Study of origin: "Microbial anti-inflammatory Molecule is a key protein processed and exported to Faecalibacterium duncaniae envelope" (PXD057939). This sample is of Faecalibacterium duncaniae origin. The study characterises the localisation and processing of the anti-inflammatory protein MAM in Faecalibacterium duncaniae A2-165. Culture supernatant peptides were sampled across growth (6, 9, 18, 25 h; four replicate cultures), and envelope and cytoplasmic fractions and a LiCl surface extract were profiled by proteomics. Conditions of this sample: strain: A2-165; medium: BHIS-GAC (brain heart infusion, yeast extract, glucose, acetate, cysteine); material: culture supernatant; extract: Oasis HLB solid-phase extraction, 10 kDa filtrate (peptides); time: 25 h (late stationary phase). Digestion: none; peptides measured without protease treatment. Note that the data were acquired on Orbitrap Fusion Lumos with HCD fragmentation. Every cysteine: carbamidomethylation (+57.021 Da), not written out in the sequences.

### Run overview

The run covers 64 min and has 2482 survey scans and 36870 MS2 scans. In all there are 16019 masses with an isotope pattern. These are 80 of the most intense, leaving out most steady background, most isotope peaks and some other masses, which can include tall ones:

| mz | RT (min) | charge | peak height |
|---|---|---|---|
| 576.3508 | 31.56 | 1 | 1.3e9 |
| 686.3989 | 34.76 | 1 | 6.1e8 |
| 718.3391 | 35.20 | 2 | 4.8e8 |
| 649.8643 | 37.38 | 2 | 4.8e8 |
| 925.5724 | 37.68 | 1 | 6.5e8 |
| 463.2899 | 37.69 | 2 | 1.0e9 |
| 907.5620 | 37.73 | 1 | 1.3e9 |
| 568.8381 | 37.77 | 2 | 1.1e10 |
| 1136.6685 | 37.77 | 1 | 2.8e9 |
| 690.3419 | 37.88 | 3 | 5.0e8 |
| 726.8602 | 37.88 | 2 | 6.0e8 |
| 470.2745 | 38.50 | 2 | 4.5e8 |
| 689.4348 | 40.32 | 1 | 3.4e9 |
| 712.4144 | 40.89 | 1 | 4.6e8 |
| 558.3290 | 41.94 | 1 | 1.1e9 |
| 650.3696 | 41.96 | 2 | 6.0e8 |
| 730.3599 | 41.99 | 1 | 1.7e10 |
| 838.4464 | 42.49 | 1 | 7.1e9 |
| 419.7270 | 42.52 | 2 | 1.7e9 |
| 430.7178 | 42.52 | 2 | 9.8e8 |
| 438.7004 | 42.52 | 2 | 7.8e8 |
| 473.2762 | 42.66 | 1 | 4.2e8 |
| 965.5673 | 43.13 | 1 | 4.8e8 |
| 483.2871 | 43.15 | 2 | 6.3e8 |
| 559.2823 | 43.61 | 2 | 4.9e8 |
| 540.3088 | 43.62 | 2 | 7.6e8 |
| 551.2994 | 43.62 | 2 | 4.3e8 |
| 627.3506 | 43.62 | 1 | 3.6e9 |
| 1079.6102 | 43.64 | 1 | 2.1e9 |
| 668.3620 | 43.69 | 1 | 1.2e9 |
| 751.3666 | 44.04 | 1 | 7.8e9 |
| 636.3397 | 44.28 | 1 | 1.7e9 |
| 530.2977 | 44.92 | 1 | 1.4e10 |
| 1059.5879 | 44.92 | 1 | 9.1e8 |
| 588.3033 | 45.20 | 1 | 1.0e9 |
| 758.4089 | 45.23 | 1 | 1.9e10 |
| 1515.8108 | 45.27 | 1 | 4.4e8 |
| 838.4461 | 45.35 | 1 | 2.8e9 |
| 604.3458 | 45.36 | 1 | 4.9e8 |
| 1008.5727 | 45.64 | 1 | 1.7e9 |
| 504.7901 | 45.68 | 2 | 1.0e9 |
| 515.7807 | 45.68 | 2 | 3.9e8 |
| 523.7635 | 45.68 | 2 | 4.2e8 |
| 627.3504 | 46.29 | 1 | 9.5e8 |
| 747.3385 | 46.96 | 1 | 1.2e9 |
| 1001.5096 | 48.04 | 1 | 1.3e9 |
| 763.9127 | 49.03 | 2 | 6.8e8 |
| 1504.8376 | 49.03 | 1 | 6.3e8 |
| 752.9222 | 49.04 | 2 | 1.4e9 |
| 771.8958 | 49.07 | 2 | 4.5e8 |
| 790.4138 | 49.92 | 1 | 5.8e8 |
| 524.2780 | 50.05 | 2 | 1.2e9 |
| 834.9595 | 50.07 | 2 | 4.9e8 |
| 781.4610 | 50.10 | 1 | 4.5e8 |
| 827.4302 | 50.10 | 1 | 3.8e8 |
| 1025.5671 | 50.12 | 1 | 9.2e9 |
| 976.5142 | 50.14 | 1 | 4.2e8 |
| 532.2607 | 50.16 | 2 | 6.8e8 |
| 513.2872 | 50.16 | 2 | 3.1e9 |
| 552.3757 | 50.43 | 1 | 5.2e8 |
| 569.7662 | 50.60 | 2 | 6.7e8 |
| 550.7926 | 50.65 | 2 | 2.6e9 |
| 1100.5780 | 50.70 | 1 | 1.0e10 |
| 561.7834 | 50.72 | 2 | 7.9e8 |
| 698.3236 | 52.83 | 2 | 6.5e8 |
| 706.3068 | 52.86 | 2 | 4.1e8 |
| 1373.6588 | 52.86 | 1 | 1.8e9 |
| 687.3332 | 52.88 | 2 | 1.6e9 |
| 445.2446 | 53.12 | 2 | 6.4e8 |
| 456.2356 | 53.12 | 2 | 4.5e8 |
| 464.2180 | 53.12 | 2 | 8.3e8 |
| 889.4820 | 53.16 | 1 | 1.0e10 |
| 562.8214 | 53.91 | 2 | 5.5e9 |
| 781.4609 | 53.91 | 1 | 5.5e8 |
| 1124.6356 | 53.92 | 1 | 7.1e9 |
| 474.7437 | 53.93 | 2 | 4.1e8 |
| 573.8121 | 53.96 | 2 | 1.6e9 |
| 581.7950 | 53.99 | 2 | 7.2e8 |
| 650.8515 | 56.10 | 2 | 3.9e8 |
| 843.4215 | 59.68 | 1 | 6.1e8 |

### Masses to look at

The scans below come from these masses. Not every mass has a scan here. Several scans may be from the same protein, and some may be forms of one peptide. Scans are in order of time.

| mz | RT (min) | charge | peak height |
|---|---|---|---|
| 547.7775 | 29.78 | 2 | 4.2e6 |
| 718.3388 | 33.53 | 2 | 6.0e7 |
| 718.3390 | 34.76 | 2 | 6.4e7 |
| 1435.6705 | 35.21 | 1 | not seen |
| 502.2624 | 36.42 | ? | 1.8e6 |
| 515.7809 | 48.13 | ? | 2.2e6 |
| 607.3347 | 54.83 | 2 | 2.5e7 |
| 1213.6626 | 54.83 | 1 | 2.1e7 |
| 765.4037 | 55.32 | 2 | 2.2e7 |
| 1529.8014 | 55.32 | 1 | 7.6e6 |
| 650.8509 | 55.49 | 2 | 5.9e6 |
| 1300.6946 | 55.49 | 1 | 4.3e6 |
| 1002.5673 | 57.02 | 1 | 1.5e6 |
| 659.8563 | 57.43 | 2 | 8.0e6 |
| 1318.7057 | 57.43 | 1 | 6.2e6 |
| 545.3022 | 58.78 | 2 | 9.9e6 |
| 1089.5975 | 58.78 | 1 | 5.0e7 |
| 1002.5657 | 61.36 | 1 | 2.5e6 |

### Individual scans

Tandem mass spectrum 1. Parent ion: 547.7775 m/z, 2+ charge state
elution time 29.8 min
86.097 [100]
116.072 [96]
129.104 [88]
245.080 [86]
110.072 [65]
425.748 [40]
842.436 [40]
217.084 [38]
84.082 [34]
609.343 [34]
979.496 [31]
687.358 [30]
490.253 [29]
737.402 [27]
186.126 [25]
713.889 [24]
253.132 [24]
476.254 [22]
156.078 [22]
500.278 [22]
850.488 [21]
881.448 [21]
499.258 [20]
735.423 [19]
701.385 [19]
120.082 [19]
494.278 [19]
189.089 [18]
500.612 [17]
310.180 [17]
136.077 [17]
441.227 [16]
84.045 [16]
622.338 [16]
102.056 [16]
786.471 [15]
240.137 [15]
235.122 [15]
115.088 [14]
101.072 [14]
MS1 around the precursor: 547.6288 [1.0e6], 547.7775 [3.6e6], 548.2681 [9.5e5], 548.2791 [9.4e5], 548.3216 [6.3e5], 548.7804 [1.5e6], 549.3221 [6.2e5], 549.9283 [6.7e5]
Proposed peptides:
  DELQDKIHP (high)
Annotated peaks:
* 116.072 = y1 +P
* 253.132 = y2 +H
* 609.343 = y5 +DKI
* 737.402 = y6 +Q
* 850.488 = y7 +L
* 425.748 = y7 2+
* 245.080 = b2 +DE
* 842.436 = b7
* 979.496 = b8 +H
* 490.253 = b8 2+
* 235.122 = y2-H2O
* 217.084 = a2
* 494.278 = int. DKIH
* 84.045 = imm(E-H2O)
* 84.082 = imm(K-NH3)
* 86.097 = imm(L/I)
* 101.072 = imm(Q)
* 102.056 = imm(E)
* 110.072 = imm(H)

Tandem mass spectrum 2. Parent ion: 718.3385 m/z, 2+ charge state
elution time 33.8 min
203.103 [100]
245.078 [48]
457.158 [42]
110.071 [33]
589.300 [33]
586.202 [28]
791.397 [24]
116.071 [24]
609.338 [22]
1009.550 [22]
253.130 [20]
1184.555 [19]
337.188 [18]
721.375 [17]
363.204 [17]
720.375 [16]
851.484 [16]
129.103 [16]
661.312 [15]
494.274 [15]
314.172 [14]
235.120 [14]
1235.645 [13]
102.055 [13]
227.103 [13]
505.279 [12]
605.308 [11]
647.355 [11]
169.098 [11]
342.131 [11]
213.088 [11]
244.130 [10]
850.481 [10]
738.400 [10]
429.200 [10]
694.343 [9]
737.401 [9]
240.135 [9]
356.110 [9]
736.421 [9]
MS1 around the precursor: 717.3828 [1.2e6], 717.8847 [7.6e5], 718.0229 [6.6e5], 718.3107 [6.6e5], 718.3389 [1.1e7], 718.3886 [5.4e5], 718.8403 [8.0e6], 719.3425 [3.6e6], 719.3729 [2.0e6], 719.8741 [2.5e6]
Relative to scan 1, the neutral mass is about 341.12 Da heavier. Shared peaks include that scan's y1, y2, y5, y6 and y7. Shifted by that mass: scan 1's b2 to 586.202 (b5 here).
Proposed peptides:
  [-17.0265]-QTEDELQDKIHP (very high)
Annotated peaks:
* 116.071 = y1 +P
* 253.130 = y2 +H
* 609.338 = y5 +DKI
* 737.401 = y6 +Q
* 850.481 = y7 +L
* 213.088 = b2 +[-17.0265]-QT
* 342.131 = b3 +E
* 457.158 = b4 +D
* 586.202 = b5 +E
* 235.120 = y2-H2O
* 720.375 = y6-NH3
* 494.274 = int. DKIH
* 102.055 = imm(E)
* 110.071 = imm(H)

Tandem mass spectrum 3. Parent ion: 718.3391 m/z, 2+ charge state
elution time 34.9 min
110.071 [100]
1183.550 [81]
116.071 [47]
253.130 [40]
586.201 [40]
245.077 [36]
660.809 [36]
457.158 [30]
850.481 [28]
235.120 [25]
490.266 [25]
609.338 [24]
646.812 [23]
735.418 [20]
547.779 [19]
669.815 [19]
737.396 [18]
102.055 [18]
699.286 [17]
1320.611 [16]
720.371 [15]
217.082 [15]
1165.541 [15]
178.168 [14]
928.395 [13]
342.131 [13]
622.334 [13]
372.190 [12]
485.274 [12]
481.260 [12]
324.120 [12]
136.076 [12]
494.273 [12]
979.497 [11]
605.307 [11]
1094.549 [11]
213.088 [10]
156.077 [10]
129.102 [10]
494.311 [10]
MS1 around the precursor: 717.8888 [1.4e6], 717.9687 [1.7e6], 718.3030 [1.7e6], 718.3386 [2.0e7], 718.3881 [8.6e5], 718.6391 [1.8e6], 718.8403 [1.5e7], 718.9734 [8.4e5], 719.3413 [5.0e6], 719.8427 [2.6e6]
The same precursor as scan 2. Recurring here: that scan's b3, b4, b5, y1, y2, y5, y6 and y7.
Proposed peptides:
  [-17.0265]-QTEDELQDKIHP (very high)
Annotated peaks:
* 116.071 = y1 +P
* 253.130 = y2 +H
* 494.311 = y4 +KI
* 609.338 = y5 +D
* 737.396 = y6 +Q
* 850.481 = y7 +L
* 490.266 = y8 2+ +E
* 1094.549 = y9 +D
* 547.779 = y9 2+
* 213.088 = b2 +[-17.0265]-QT
* 342.131 = b3 +E
* 457.158 = b4 +D
* 586.201 = b5 +E
* 699.286 = b6 +L
* 1183.550 = b10
* 1320.611 = b11 +H
* 660.809 = b11 2+
* 235.120 = y2-H2O
* 720.371 = y6-NH3
* 481.260 = y8-H2O 2+
* 324.120 = b3-H2O
* 1165.541 = b10-H2O
* 217.082 = int. ED-CO
* 245.077 = int. ED
* 372.190 = int. QDK
* 485.274 = int. LQDK
* 494.273 = int. DKIH
* 102.055 = imm(E)
* 110.071 = imm(H)

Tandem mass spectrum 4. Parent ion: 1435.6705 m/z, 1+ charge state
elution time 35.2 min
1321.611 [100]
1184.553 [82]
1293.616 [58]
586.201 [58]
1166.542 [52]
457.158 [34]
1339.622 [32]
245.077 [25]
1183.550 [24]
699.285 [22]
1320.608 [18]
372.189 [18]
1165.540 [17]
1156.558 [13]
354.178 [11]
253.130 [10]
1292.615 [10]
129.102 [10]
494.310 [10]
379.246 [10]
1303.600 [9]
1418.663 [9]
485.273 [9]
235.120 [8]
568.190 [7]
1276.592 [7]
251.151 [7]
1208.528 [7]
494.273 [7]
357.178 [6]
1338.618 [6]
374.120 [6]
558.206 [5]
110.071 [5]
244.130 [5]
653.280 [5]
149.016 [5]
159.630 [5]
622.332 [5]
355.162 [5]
Same neutral mass as scan 3, in a different charge state and at about the same time. Shared peaks include that scan's b4, b5, b6, b10, b11, y2 and y4.
Proposed peptides:
  [-17.0265]-QTEDELQDKIHP (very high)
Annotated peaks:
* 253.130 = y2 +HP
* 494.310 = y4 +KI
* 457.158 = b4
* 586.201 = b5 +E
* 699.285 = b6 +L
* 1183.550 = b10
* 1320.608 = b11 +H
* 235.120 = y2-H2O
* 1165.540 = b10-H2O
* 558.206 = a5
* 1292.615 = a11
* 357.178 = int. LQD
* 372.189 = int. QDK
* 374.120 = int. EDE
* 379.246 = int. KIH
* 485.273 = int. LQDK
* 494.273 = int. DKIH
* 110.071 = imm(H)

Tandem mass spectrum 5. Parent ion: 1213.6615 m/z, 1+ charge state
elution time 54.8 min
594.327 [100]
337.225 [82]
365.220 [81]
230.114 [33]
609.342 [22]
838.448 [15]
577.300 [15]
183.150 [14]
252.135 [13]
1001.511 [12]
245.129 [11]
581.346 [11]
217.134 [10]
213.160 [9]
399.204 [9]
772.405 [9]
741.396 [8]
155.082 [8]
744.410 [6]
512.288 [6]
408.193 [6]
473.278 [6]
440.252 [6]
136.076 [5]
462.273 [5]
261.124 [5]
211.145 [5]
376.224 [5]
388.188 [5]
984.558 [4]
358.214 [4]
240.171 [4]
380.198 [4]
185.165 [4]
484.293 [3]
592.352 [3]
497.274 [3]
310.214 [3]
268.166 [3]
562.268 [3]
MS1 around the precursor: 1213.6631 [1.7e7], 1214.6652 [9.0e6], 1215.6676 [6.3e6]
Proposed peptides:
  LVYPFPGPIPN (very high)
Annotated peaks:
* 230.114 = y2 +PN
* 440.252 = y4 +PI
* 497.274 = y5 +G
* 594.327 = y6 +P
* 741.396 = y7 +F
* 838.448 = y8 +P
* 1001.511 = y9 +Y
* 213.160 = b2 +LV
* 376.224 = b3 +Y
* 473.278 = b4 +P
* 984.558 = b9
* 577.300 = y6-NH3
* 185.165 = a2
* 155.082 = int. PG
* 183.150 = int. PI-CO
* 211.145 = int. PI
* 217.134 = int. PF-CO
* 245.129 = int. PF
* 252.135 = int. PGP
* 261.124 = int. YP
* 268.166 = int. GPI
* 365.220 = int. PGPI
* 399.204 = int. PFPG
* 408.193 = int. YPF
* 462.273 = int. PGPIP
* 609.342 = int. PFPGPI
* 136.076 = imm(Y)

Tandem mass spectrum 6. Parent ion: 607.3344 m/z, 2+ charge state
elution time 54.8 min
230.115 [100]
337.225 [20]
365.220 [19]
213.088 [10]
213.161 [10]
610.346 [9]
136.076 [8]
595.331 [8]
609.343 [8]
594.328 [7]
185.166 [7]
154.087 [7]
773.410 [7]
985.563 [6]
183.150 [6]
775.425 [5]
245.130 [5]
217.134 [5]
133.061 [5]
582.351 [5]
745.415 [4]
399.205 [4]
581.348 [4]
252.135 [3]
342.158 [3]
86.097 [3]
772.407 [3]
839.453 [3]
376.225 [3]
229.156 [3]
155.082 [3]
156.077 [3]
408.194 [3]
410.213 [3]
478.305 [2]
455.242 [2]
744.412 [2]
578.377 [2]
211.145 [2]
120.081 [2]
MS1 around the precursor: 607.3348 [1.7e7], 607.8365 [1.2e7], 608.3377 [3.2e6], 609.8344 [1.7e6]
Same neutral mass as scan 5, at another charge and at about the same time. Shared peaks include scan 5's b2, b3, y2 and y6.
Proposed peptides:
  LVYPFPGPIPN (very high)
Annotated peaks:
* 133.061 = y1 +N
* 230.115 = y2 +P
* 594.328 = y6
* 213.161 = b2 +LV
* 376.225 = b3 +Y
* 213.088 = y2-NH3
* 185.166 = a2
* 155.082 = int. PG
* 183.150 = int. PI-CO
* 211.145 = int. PI
* 217.134 = int. PF-CO
* 245.130 = int. PF
* 252.135 = int. PGP
* 365.220 = int. PGPI
* 399.205 = int. PFPG
* 408.194 = int. YPF
* 609.343 = int. PFPGPI
* 86.097 = imm(L/I)
* 120.081 = imm(F)
* 136.076 = imm(Y)

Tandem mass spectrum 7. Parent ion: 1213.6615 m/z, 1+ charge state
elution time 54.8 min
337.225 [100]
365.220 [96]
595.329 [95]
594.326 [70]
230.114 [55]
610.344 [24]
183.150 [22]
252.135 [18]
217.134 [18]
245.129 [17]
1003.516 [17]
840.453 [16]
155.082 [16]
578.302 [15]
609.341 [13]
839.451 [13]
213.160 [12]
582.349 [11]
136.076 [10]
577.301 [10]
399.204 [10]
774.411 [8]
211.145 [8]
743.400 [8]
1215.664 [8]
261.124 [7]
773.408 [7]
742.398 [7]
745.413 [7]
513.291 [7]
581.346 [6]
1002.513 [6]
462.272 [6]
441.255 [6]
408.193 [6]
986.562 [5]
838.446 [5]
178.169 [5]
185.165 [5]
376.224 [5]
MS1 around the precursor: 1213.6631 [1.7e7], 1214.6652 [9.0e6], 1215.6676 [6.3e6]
Same precursor as scan 5 and at about the same time. Shared peaks include that scan's b2, b3, y2, y6 and y8.
Proposed peptides:
  LVYPFPGPIPN (very high)
Annotated peaks:
* 230.114 = y2 +PN
* 594.326 = y6
* 838.446 = y8 +PF
* 213.160 = b2 +LV
* 376.224 = b3 +Y
* 577.301 = y6-NH3
* 185.165 = a2
* 252.135 = int. PGP
* 365.220 = int. PGPI
* 399.204 = int. PFPG
* 408.193 = int. YPF
* 462.272 = int. PGPIP
* 609.341 = int. PFPGPI
* 136.076 = imm(Y)

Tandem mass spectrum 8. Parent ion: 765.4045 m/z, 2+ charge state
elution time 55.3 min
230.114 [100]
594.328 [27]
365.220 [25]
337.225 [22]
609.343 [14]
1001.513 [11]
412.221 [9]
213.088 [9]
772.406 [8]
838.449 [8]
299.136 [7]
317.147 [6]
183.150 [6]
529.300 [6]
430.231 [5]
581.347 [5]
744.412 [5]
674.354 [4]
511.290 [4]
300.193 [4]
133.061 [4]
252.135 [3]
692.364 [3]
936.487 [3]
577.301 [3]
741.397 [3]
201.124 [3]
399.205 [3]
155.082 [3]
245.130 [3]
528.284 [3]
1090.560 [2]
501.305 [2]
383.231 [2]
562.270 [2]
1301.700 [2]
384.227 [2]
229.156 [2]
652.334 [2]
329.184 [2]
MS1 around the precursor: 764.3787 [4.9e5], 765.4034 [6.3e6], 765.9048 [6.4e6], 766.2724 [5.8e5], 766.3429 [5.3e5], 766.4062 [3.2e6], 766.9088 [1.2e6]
Compared with scan 6, the neutral mass is about 316.14 Da heavier. The peaks in common include that scan's y1 and y6. Moved by the same mass: that scan's b2 to 529.300 (b5 here), b3 to 692.364 (b6 here).
Proposed peptides:
  TQSLVYPFPGPIPN (very high)
Annotated peaks:
* 133.061 = y1 +N
* 594.328 = y6
* 741.397 = y7 +F
* 838.449 = y8 +P
* 1001.513 = y9 +Y
* 230.114 = b2 +TQ
* 317.147 = b3 +S
* 430.231 = b4 +L
* 529.300 = b5 +V
* 692.364 = b6 +Y
* 936.487 = b8 +PF
* 1090.560 = b10 +PG
* 577.301 = y6-NH3
* 213.088 = b2-NH3
* 299.136 = b3-H2O
* 412.221 = b4-H2O
* 511.290 = b5-H2O
* 674.354 = b6-H2O
* 501.305 = a5
* 155.082 = int. PG
* 201.124 = int. SL
* 245.130 = int. PF
* 252.135 = int. PGP
* 300.193 = int. SLV
* 329.184 = int. QSL
* 365.220 = int. PGPI
* 399.205 = int. PFPG
* 609.343 = int. PFPGPI

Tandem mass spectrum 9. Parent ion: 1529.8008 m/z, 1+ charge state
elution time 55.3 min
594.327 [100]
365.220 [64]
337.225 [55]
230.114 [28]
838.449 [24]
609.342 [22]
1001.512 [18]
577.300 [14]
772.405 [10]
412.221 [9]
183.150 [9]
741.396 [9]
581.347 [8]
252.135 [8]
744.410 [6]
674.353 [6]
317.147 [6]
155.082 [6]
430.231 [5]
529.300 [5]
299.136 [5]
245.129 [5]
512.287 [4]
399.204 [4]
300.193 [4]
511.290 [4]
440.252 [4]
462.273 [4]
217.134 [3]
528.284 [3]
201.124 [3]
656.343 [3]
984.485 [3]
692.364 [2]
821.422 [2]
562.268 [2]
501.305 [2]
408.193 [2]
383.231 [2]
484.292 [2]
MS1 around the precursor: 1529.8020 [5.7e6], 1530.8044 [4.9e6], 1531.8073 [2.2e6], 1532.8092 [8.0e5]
Same neutral mass as scan 8, at another charge and at about the same time. Shared peaks include that scan's b3, b4, b5, b6, y6, y7, y8 and y9.
Proposed peptides:
  TQSLVYPFPGPIPN (very high)
Annotated peaks:
* 440.252 = y4
* 594.327 = y6 +PG
* 741.396 = y7 +F
* 838.449 = y8 +P
* 1001.512 = y9 +Y
* 230.114 = b2 +TQ
* 317.147 = b3 +S
* 430.231 = b4 +L
* 529.300 = b5 +V
* 692.364 = b6 +Y
* 821.422 = y8-NH3
* 984.485 = y9-NH3
* 501.305 = a5
* 155.082 = int. PG
* 201.124 = int. SL
* 217.134 = int. PF-CO
* 245.129 = int. PF
* 252.135 = int. PGP
* 300.193 = int. SLV
* 365.220 = int. PGPI
* 399.204 = int. PFPG
* 408.193 = int. YPF
* 462.273 = int. PGPIP
* 609.342 = int. PFPGPI

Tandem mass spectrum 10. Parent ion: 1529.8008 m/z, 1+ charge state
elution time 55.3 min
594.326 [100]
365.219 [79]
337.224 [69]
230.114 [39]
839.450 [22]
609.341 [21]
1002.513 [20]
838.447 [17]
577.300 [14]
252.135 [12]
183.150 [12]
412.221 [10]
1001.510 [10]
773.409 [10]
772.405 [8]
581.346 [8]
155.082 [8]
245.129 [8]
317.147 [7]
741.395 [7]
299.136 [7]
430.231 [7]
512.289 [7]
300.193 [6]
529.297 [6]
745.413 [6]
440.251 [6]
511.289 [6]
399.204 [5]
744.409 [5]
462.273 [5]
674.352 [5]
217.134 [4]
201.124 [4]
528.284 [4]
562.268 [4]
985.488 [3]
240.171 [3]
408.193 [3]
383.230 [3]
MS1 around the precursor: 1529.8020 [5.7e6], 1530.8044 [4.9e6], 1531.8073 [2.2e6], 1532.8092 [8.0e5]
The same precursor as scan 9 and at about the same time. Recurring here: that scan's b3, b4, b5, y4, y6, y7, y8 and y9.
Proposed peptides:
  TQSLVYPFPGPIPN (very high)
Annotated peaks:
* 440.251 = y4
* 594.326 = y6 +PG
* 741.395 = y7 +F
* 838.447 = y8 +P
* 1001.510 = y9 +Y
* 230.114 = b2 +TQ
* 317.147 = b3 +S
* 430.231 = b4 +L
* 529.297 = b5 +V
* 252.135 = int. PGP
* 300.193 = int. SLV
* 365.219 = int. PGPI
* 399.204 = int. PFPG
* 408.193 = int. YPF
* 462.273 = int. PGPIP
* 609.341 = int. PFPGPI

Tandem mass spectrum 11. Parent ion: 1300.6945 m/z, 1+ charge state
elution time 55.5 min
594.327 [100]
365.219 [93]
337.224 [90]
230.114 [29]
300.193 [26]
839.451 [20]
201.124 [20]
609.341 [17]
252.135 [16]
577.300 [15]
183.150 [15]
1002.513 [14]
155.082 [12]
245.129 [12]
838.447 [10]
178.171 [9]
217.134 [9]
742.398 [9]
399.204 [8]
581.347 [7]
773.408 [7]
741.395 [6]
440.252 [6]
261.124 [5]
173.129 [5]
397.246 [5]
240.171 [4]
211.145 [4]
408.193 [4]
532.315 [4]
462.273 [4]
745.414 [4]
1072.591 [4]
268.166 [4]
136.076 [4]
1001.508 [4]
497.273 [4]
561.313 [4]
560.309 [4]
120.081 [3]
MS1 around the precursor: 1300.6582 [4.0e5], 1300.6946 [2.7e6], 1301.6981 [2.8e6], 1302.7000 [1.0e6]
Compared with scan 6, the neutral mass is about 87.03 Da heavier. Shared peaks include that scan's y2 and y6. Moved by the same mass: that scan's b2 to 300.193 (b3 here).
Proposed peptides:
  SLVYPFPGPIPN (very high)
Annotated peaks:
* 230.114 = y2 +PN
* 440.252 = y4 +PI
* 497.273 = y5 +G
* 594.327 = y6 +P
* 741.395 = y7 +F
* 838.447 = y8 +P
* 1001.508 = y9 +Y
* 201.124 = b2 +SL
* 300.193 = b3 +V
* 560.309 = b5 +YP
* 577.300 = y6-NH3
* 173.129 = a2
* 532.315 = a5
* 252.135 = int. PGP
* 268.166 = int. GPI
* 365.219 = int. PGPI
* 399.204 = int. PFPG
* 408.193 = int. YPF
* 462.273 = int. PGPIP
* 609.341 = int. PFPGPI
* 120.081 = imm(F)
* 136.076 = imm(Y)

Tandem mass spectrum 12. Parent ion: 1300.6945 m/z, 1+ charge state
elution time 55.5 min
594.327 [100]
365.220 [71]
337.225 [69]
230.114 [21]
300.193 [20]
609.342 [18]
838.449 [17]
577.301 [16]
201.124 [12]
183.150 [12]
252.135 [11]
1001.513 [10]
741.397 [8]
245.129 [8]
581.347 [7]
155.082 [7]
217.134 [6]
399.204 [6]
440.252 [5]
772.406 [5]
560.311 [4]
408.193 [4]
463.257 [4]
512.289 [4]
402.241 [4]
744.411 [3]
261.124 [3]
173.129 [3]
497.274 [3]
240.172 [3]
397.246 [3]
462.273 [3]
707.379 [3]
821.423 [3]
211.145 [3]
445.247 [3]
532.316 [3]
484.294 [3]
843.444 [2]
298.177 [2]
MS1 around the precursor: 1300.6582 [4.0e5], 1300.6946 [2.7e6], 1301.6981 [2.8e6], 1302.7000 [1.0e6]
Same precursor as scan 11 and at about the same time. Recurring here: scan 11's b5, y2, y4, y5, y6, y7, y8 and y9.
Proposed peptides:
  SLVYPFPGPIPN (very high)
Annotated peaks:
* 230.114 = y2 +PN
* 440.252 = y4 +PI
* 497.274 = y5 +G
* 594.327 = y6 +P
* 741.397 = y7 +F
* 838.449 = y8 +P
* 1001.513 = y9 +Y
* 201.124 = b2 +SL
* 300.193 = b3 +V
* 463.257 = b4 +Y
* 560.311 = b5 +P
* 707.379 = b6 +F
* 577.301 = y6-NH3
* 821.423 = y8-NH3
* 843.444 = b8-H2O
* 173.129 = a2
* 532.316 = a5
* 155.082 = int. PG
* 183.150 = int. PI-CO
* 211.145 = int. PI
* 217.134 = int. PF-CO
* 245.129 = int. PF
* 252.135 = int. PGP
* 261.124 = int. YP
* 365.220 = int. PGPI
* 399.204 = int. PFPG
* 408.193 = int. YPF
* 462.273 = int. PGPIP
* 609.342 = int. PFPGPI

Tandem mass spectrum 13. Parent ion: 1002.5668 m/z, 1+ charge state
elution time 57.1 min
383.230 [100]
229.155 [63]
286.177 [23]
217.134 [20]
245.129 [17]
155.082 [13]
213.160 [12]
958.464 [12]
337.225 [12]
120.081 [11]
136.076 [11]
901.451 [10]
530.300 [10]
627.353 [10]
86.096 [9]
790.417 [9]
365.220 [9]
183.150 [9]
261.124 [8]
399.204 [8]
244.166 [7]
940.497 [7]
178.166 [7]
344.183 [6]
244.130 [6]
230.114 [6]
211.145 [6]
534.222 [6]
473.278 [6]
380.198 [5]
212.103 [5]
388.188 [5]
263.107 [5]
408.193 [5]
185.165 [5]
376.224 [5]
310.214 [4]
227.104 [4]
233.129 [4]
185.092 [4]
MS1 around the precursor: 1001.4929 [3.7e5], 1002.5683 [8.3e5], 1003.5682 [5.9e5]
Compared with scan 5, the neutral mass is about 211.09 Da lighter. The peaks in common include that scan's b2, b3 and b4. Moved by the same mass: that scan's y4 to 229.155 (y2 here), y5 to 286.177 (y3 here), y6 to 383.230 (y4 here), y7 to 530.300 (y5 here), y8 to 627.353 (y6 here).
Proposed peptides:
  LVYPFPGPI (very high)
Annotated peaks:
* 229.155 = y2 +PI
* 286.177 = y3 +G
* 383.230 = y4 +P
* 530.300 = y5 +F
* 627.353 = y6 +P
* 790.417 = y7 +Y
* 213.160 = b2 +LV
* 376.224 = b3 +Y
* 473.278 = b4 +P
* 211.145 = y2-H2O
* 365.220 = y4-H2O
* 185.165 = a2
* 155.082 = int. PG
* 217.134 = int. PF-CO
* 233.129 = int. YP-CO
* 245.129 = int. PF
* 261.124 = int. YP
* 399.204 = int. PFPG
* 408.193 = int. YPF
* 86.096 = imm(L/I)
* 120.081 = imm(F)
* 136.076 = imm(Y)

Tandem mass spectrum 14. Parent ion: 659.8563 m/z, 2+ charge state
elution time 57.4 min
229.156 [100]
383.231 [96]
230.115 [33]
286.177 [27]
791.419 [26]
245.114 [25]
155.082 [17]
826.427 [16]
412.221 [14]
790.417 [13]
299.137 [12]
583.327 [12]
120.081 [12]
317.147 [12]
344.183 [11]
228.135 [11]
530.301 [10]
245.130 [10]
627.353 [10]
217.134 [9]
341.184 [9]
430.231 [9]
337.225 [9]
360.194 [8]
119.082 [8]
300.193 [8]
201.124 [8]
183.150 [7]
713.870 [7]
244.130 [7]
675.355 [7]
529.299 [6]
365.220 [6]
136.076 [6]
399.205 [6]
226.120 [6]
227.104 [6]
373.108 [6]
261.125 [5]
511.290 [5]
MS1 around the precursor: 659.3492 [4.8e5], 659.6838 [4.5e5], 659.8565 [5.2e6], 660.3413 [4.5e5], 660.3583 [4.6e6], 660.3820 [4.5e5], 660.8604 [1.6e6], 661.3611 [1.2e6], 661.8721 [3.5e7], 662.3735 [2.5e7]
Relative to scan 9, the neutral mass is about 211.10 Da lighter. The peaks in common include that scan's b2, b3, b4 and b5. Shifted by that mass: that scan's y4 to 229.156 (y2 here), y6 to 383.231 (y4 here), y7 to 530.301 (y5 here), y8 to 627.353 (y6 here), y9 to 790.417 (y7 here).
Proposed peptides:
  TQSLVYPFPGPI (very high)
Annotated peaks:
* 229.156 = y2 +PI
* 286.177 = y3 +G
* 383.231 = y4 +P
* 530.301 = y5 +F
* 627.353 = y6 +P
* 790.417 = y7 +Y
* 230.115 = b2 +TQ
* 317.147 = b3 +S
* 430.231 = b4 +L
* 529.299 = b5 +V
* 365.220 = y4-H2O
* 299.137 = b3-H2O
* 412.221 = b4-H2O
* 511.290 = b5-H2O
* 155.082 = int. PG
* 201.124 = int. SL
* 217.134 = int. PF-CO
* 245.130 = int. PF
* 261.125 = int. YP
* 300.193 = int. SLV
* 360.194 = int. VYP
* 399.205 = int. PFPG
* 120.081 = imm(F)
* 136.076 = imm(Y)

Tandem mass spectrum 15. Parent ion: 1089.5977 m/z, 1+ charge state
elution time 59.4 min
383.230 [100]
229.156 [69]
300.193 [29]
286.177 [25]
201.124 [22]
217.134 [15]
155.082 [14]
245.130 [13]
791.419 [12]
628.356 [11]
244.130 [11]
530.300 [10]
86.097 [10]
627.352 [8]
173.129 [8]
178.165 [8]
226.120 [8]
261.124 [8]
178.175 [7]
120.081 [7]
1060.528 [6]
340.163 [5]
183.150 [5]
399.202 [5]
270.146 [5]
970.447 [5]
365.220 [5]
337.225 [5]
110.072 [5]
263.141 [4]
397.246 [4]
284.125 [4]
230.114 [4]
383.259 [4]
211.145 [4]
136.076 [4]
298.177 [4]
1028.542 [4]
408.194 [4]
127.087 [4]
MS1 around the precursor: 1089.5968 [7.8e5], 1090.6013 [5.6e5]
Against scan 13, this peptide measures about 87.03 Da heavier. Shared peaks include that scan's y2, y3, y4, y5 and y6. Moved by the same mass: scan 13's b2 to 300.193 (b3 here).
Proposed peptides:
  SLVYPFPGPI (very high)
Annotated peaks:
* 229.156 = y2 +PI
* 286.177 = y3 +G
* 383.230 = y4 +P
* 530.300 = y5 +F
* 627.352 = y6 +P
* 201.124 = b2 +SL
* 300.193 = b3 +V
* 211.145 = y2-H2O
* 365.220 = y4-H2O
* 173.129 = a2
* 127.087 = int. PG-CO
* 155.082 = int. PG
* 217.134 = int. PF-CO
* 245.130 = int. PF
* 261.124 = int. YP
* 263.141 = int. VY
* 399.202 = int. PFPG
* 408.194 = int. YPF
* 86.097 = imm(L/I)
* 120.081 = imm(F)
* 136.076 = imm(Y)

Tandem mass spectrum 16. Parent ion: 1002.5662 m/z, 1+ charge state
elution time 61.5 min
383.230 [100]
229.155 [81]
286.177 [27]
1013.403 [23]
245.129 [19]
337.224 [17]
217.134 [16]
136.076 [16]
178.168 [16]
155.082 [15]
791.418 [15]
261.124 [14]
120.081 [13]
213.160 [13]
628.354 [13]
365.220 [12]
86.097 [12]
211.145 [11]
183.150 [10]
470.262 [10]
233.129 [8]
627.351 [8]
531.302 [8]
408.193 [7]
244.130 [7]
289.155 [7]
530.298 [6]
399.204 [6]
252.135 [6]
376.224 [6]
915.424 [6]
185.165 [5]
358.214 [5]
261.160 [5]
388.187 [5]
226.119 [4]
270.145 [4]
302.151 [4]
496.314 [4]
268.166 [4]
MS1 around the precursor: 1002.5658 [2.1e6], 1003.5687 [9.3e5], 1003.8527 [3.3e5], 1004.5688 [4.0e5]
The same precursor as scan 13, but 4 min later. Recurring here: that scan's b2, b3, y2, y3, y4, y5 and y6.
Proposed peptides:
  LVYPFPGPI (very high)
Annotated peaks:
* 229.155 = y2 +PI
* 286.177 = y3 +G
* 383.230 = y4 +P
* 530.298 = y5 +F
* 627.351 = y6 +P
* 213.160 = b2 +LV
* 376.224 = b3 +Y
* 211.145 = y2-H2O
* 268.166 = y3-H2O
* 365.220 = y4-H2O
* 185.165 = a2
* 155.082 = int. PG
* 217.134 = int. PF-CO
* 233.129 = int. YP-CO
* 245.129 = int. PF
* 252.135 = int. PGP
* 261.124 = int. YP
* 302.151 = int. FPG
* 399.204 = int. PFPG
* 408.193 = int. YPF
* 86.097 = imm(L/I)
* 120.081 = imm(F)
* 136.076 = imm(Y)

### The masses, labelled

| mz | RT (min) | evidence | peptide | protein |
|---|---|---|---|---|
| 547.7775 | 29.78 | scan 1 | DELQDKIHP | CSN2 of Bos taurus, a contaminant |
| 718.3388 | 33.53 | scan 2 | [-17.0265]-QTEDELQDKIHP | CSN2 of Bos taurus, a contaminant |
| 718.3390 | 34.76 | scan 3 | [-17.0265]-QTEDELQDKIHP | CSN2 of Bos taurus, a contaminant |
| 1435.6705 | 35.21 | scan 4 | [-17.0265]-QTEDELQDKIHP | CSN2 of Bos taurus, a contaminant |
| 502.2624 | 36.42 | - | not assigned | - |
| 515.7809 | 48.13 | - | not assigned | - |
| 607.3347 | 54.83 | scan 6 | LVYPFPGPIPN | CSN2 of Bos taurus, a contaminant |
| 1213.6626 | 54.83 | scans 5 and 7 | LVYPFPGPIPN | CSN2 of Bos taurus, a contaminant |
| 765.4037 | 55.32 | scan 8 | TQSLVYPFPGPIPN | CSN2 of Bos taurus, a contaminant |
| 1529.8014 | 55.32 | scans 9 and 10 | TQSLVYPFPGPIPN | CSN2 of Bos taurus, a contaminant |
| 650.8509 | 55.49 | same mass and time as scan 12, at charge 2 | SLVYPFPGPIPN | CSN2 of Bos taurus, a contaminant |
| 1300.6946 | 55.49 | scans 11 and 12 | SLVYPFPGPIPN | CSN2 of Bos taurus, a contaminant |
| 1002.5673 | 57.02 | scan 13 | LVYPFPGPI | CSN2 of Bos taurus, a contaminant |
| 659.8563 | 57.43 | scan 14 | TQSLVYPFPGPI | CSN2 of Bos taurus, a contaminant |
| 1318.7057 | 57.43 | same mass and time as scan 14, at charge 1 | TQSLVYPFPGPI | CSN2 of Bos taurus, a contaminant |
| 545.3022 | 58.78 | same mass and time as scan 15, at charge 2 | SLVYPFPGPI | CSN2 of Bos taurus, a contaminant |
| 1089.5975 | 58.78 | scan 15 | SLVYPFPGPI | CSN2 of Bos taurus, a contaminant |
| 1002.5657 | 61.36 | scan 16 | LVYPFPGPI | CSN2 of Bos taurus, a contaminant |

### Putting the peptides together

- Scans 1, 2, 3, 4, 5, 6, 7, 8, 9, 10, 11, 12, 13, 14, 15 and 16: 8 peptides of Beta-casein (CSN2, P02666, Bos taurus), a common contaminant. These scans cover residues 55-66 and 70-83 of its 224 residues.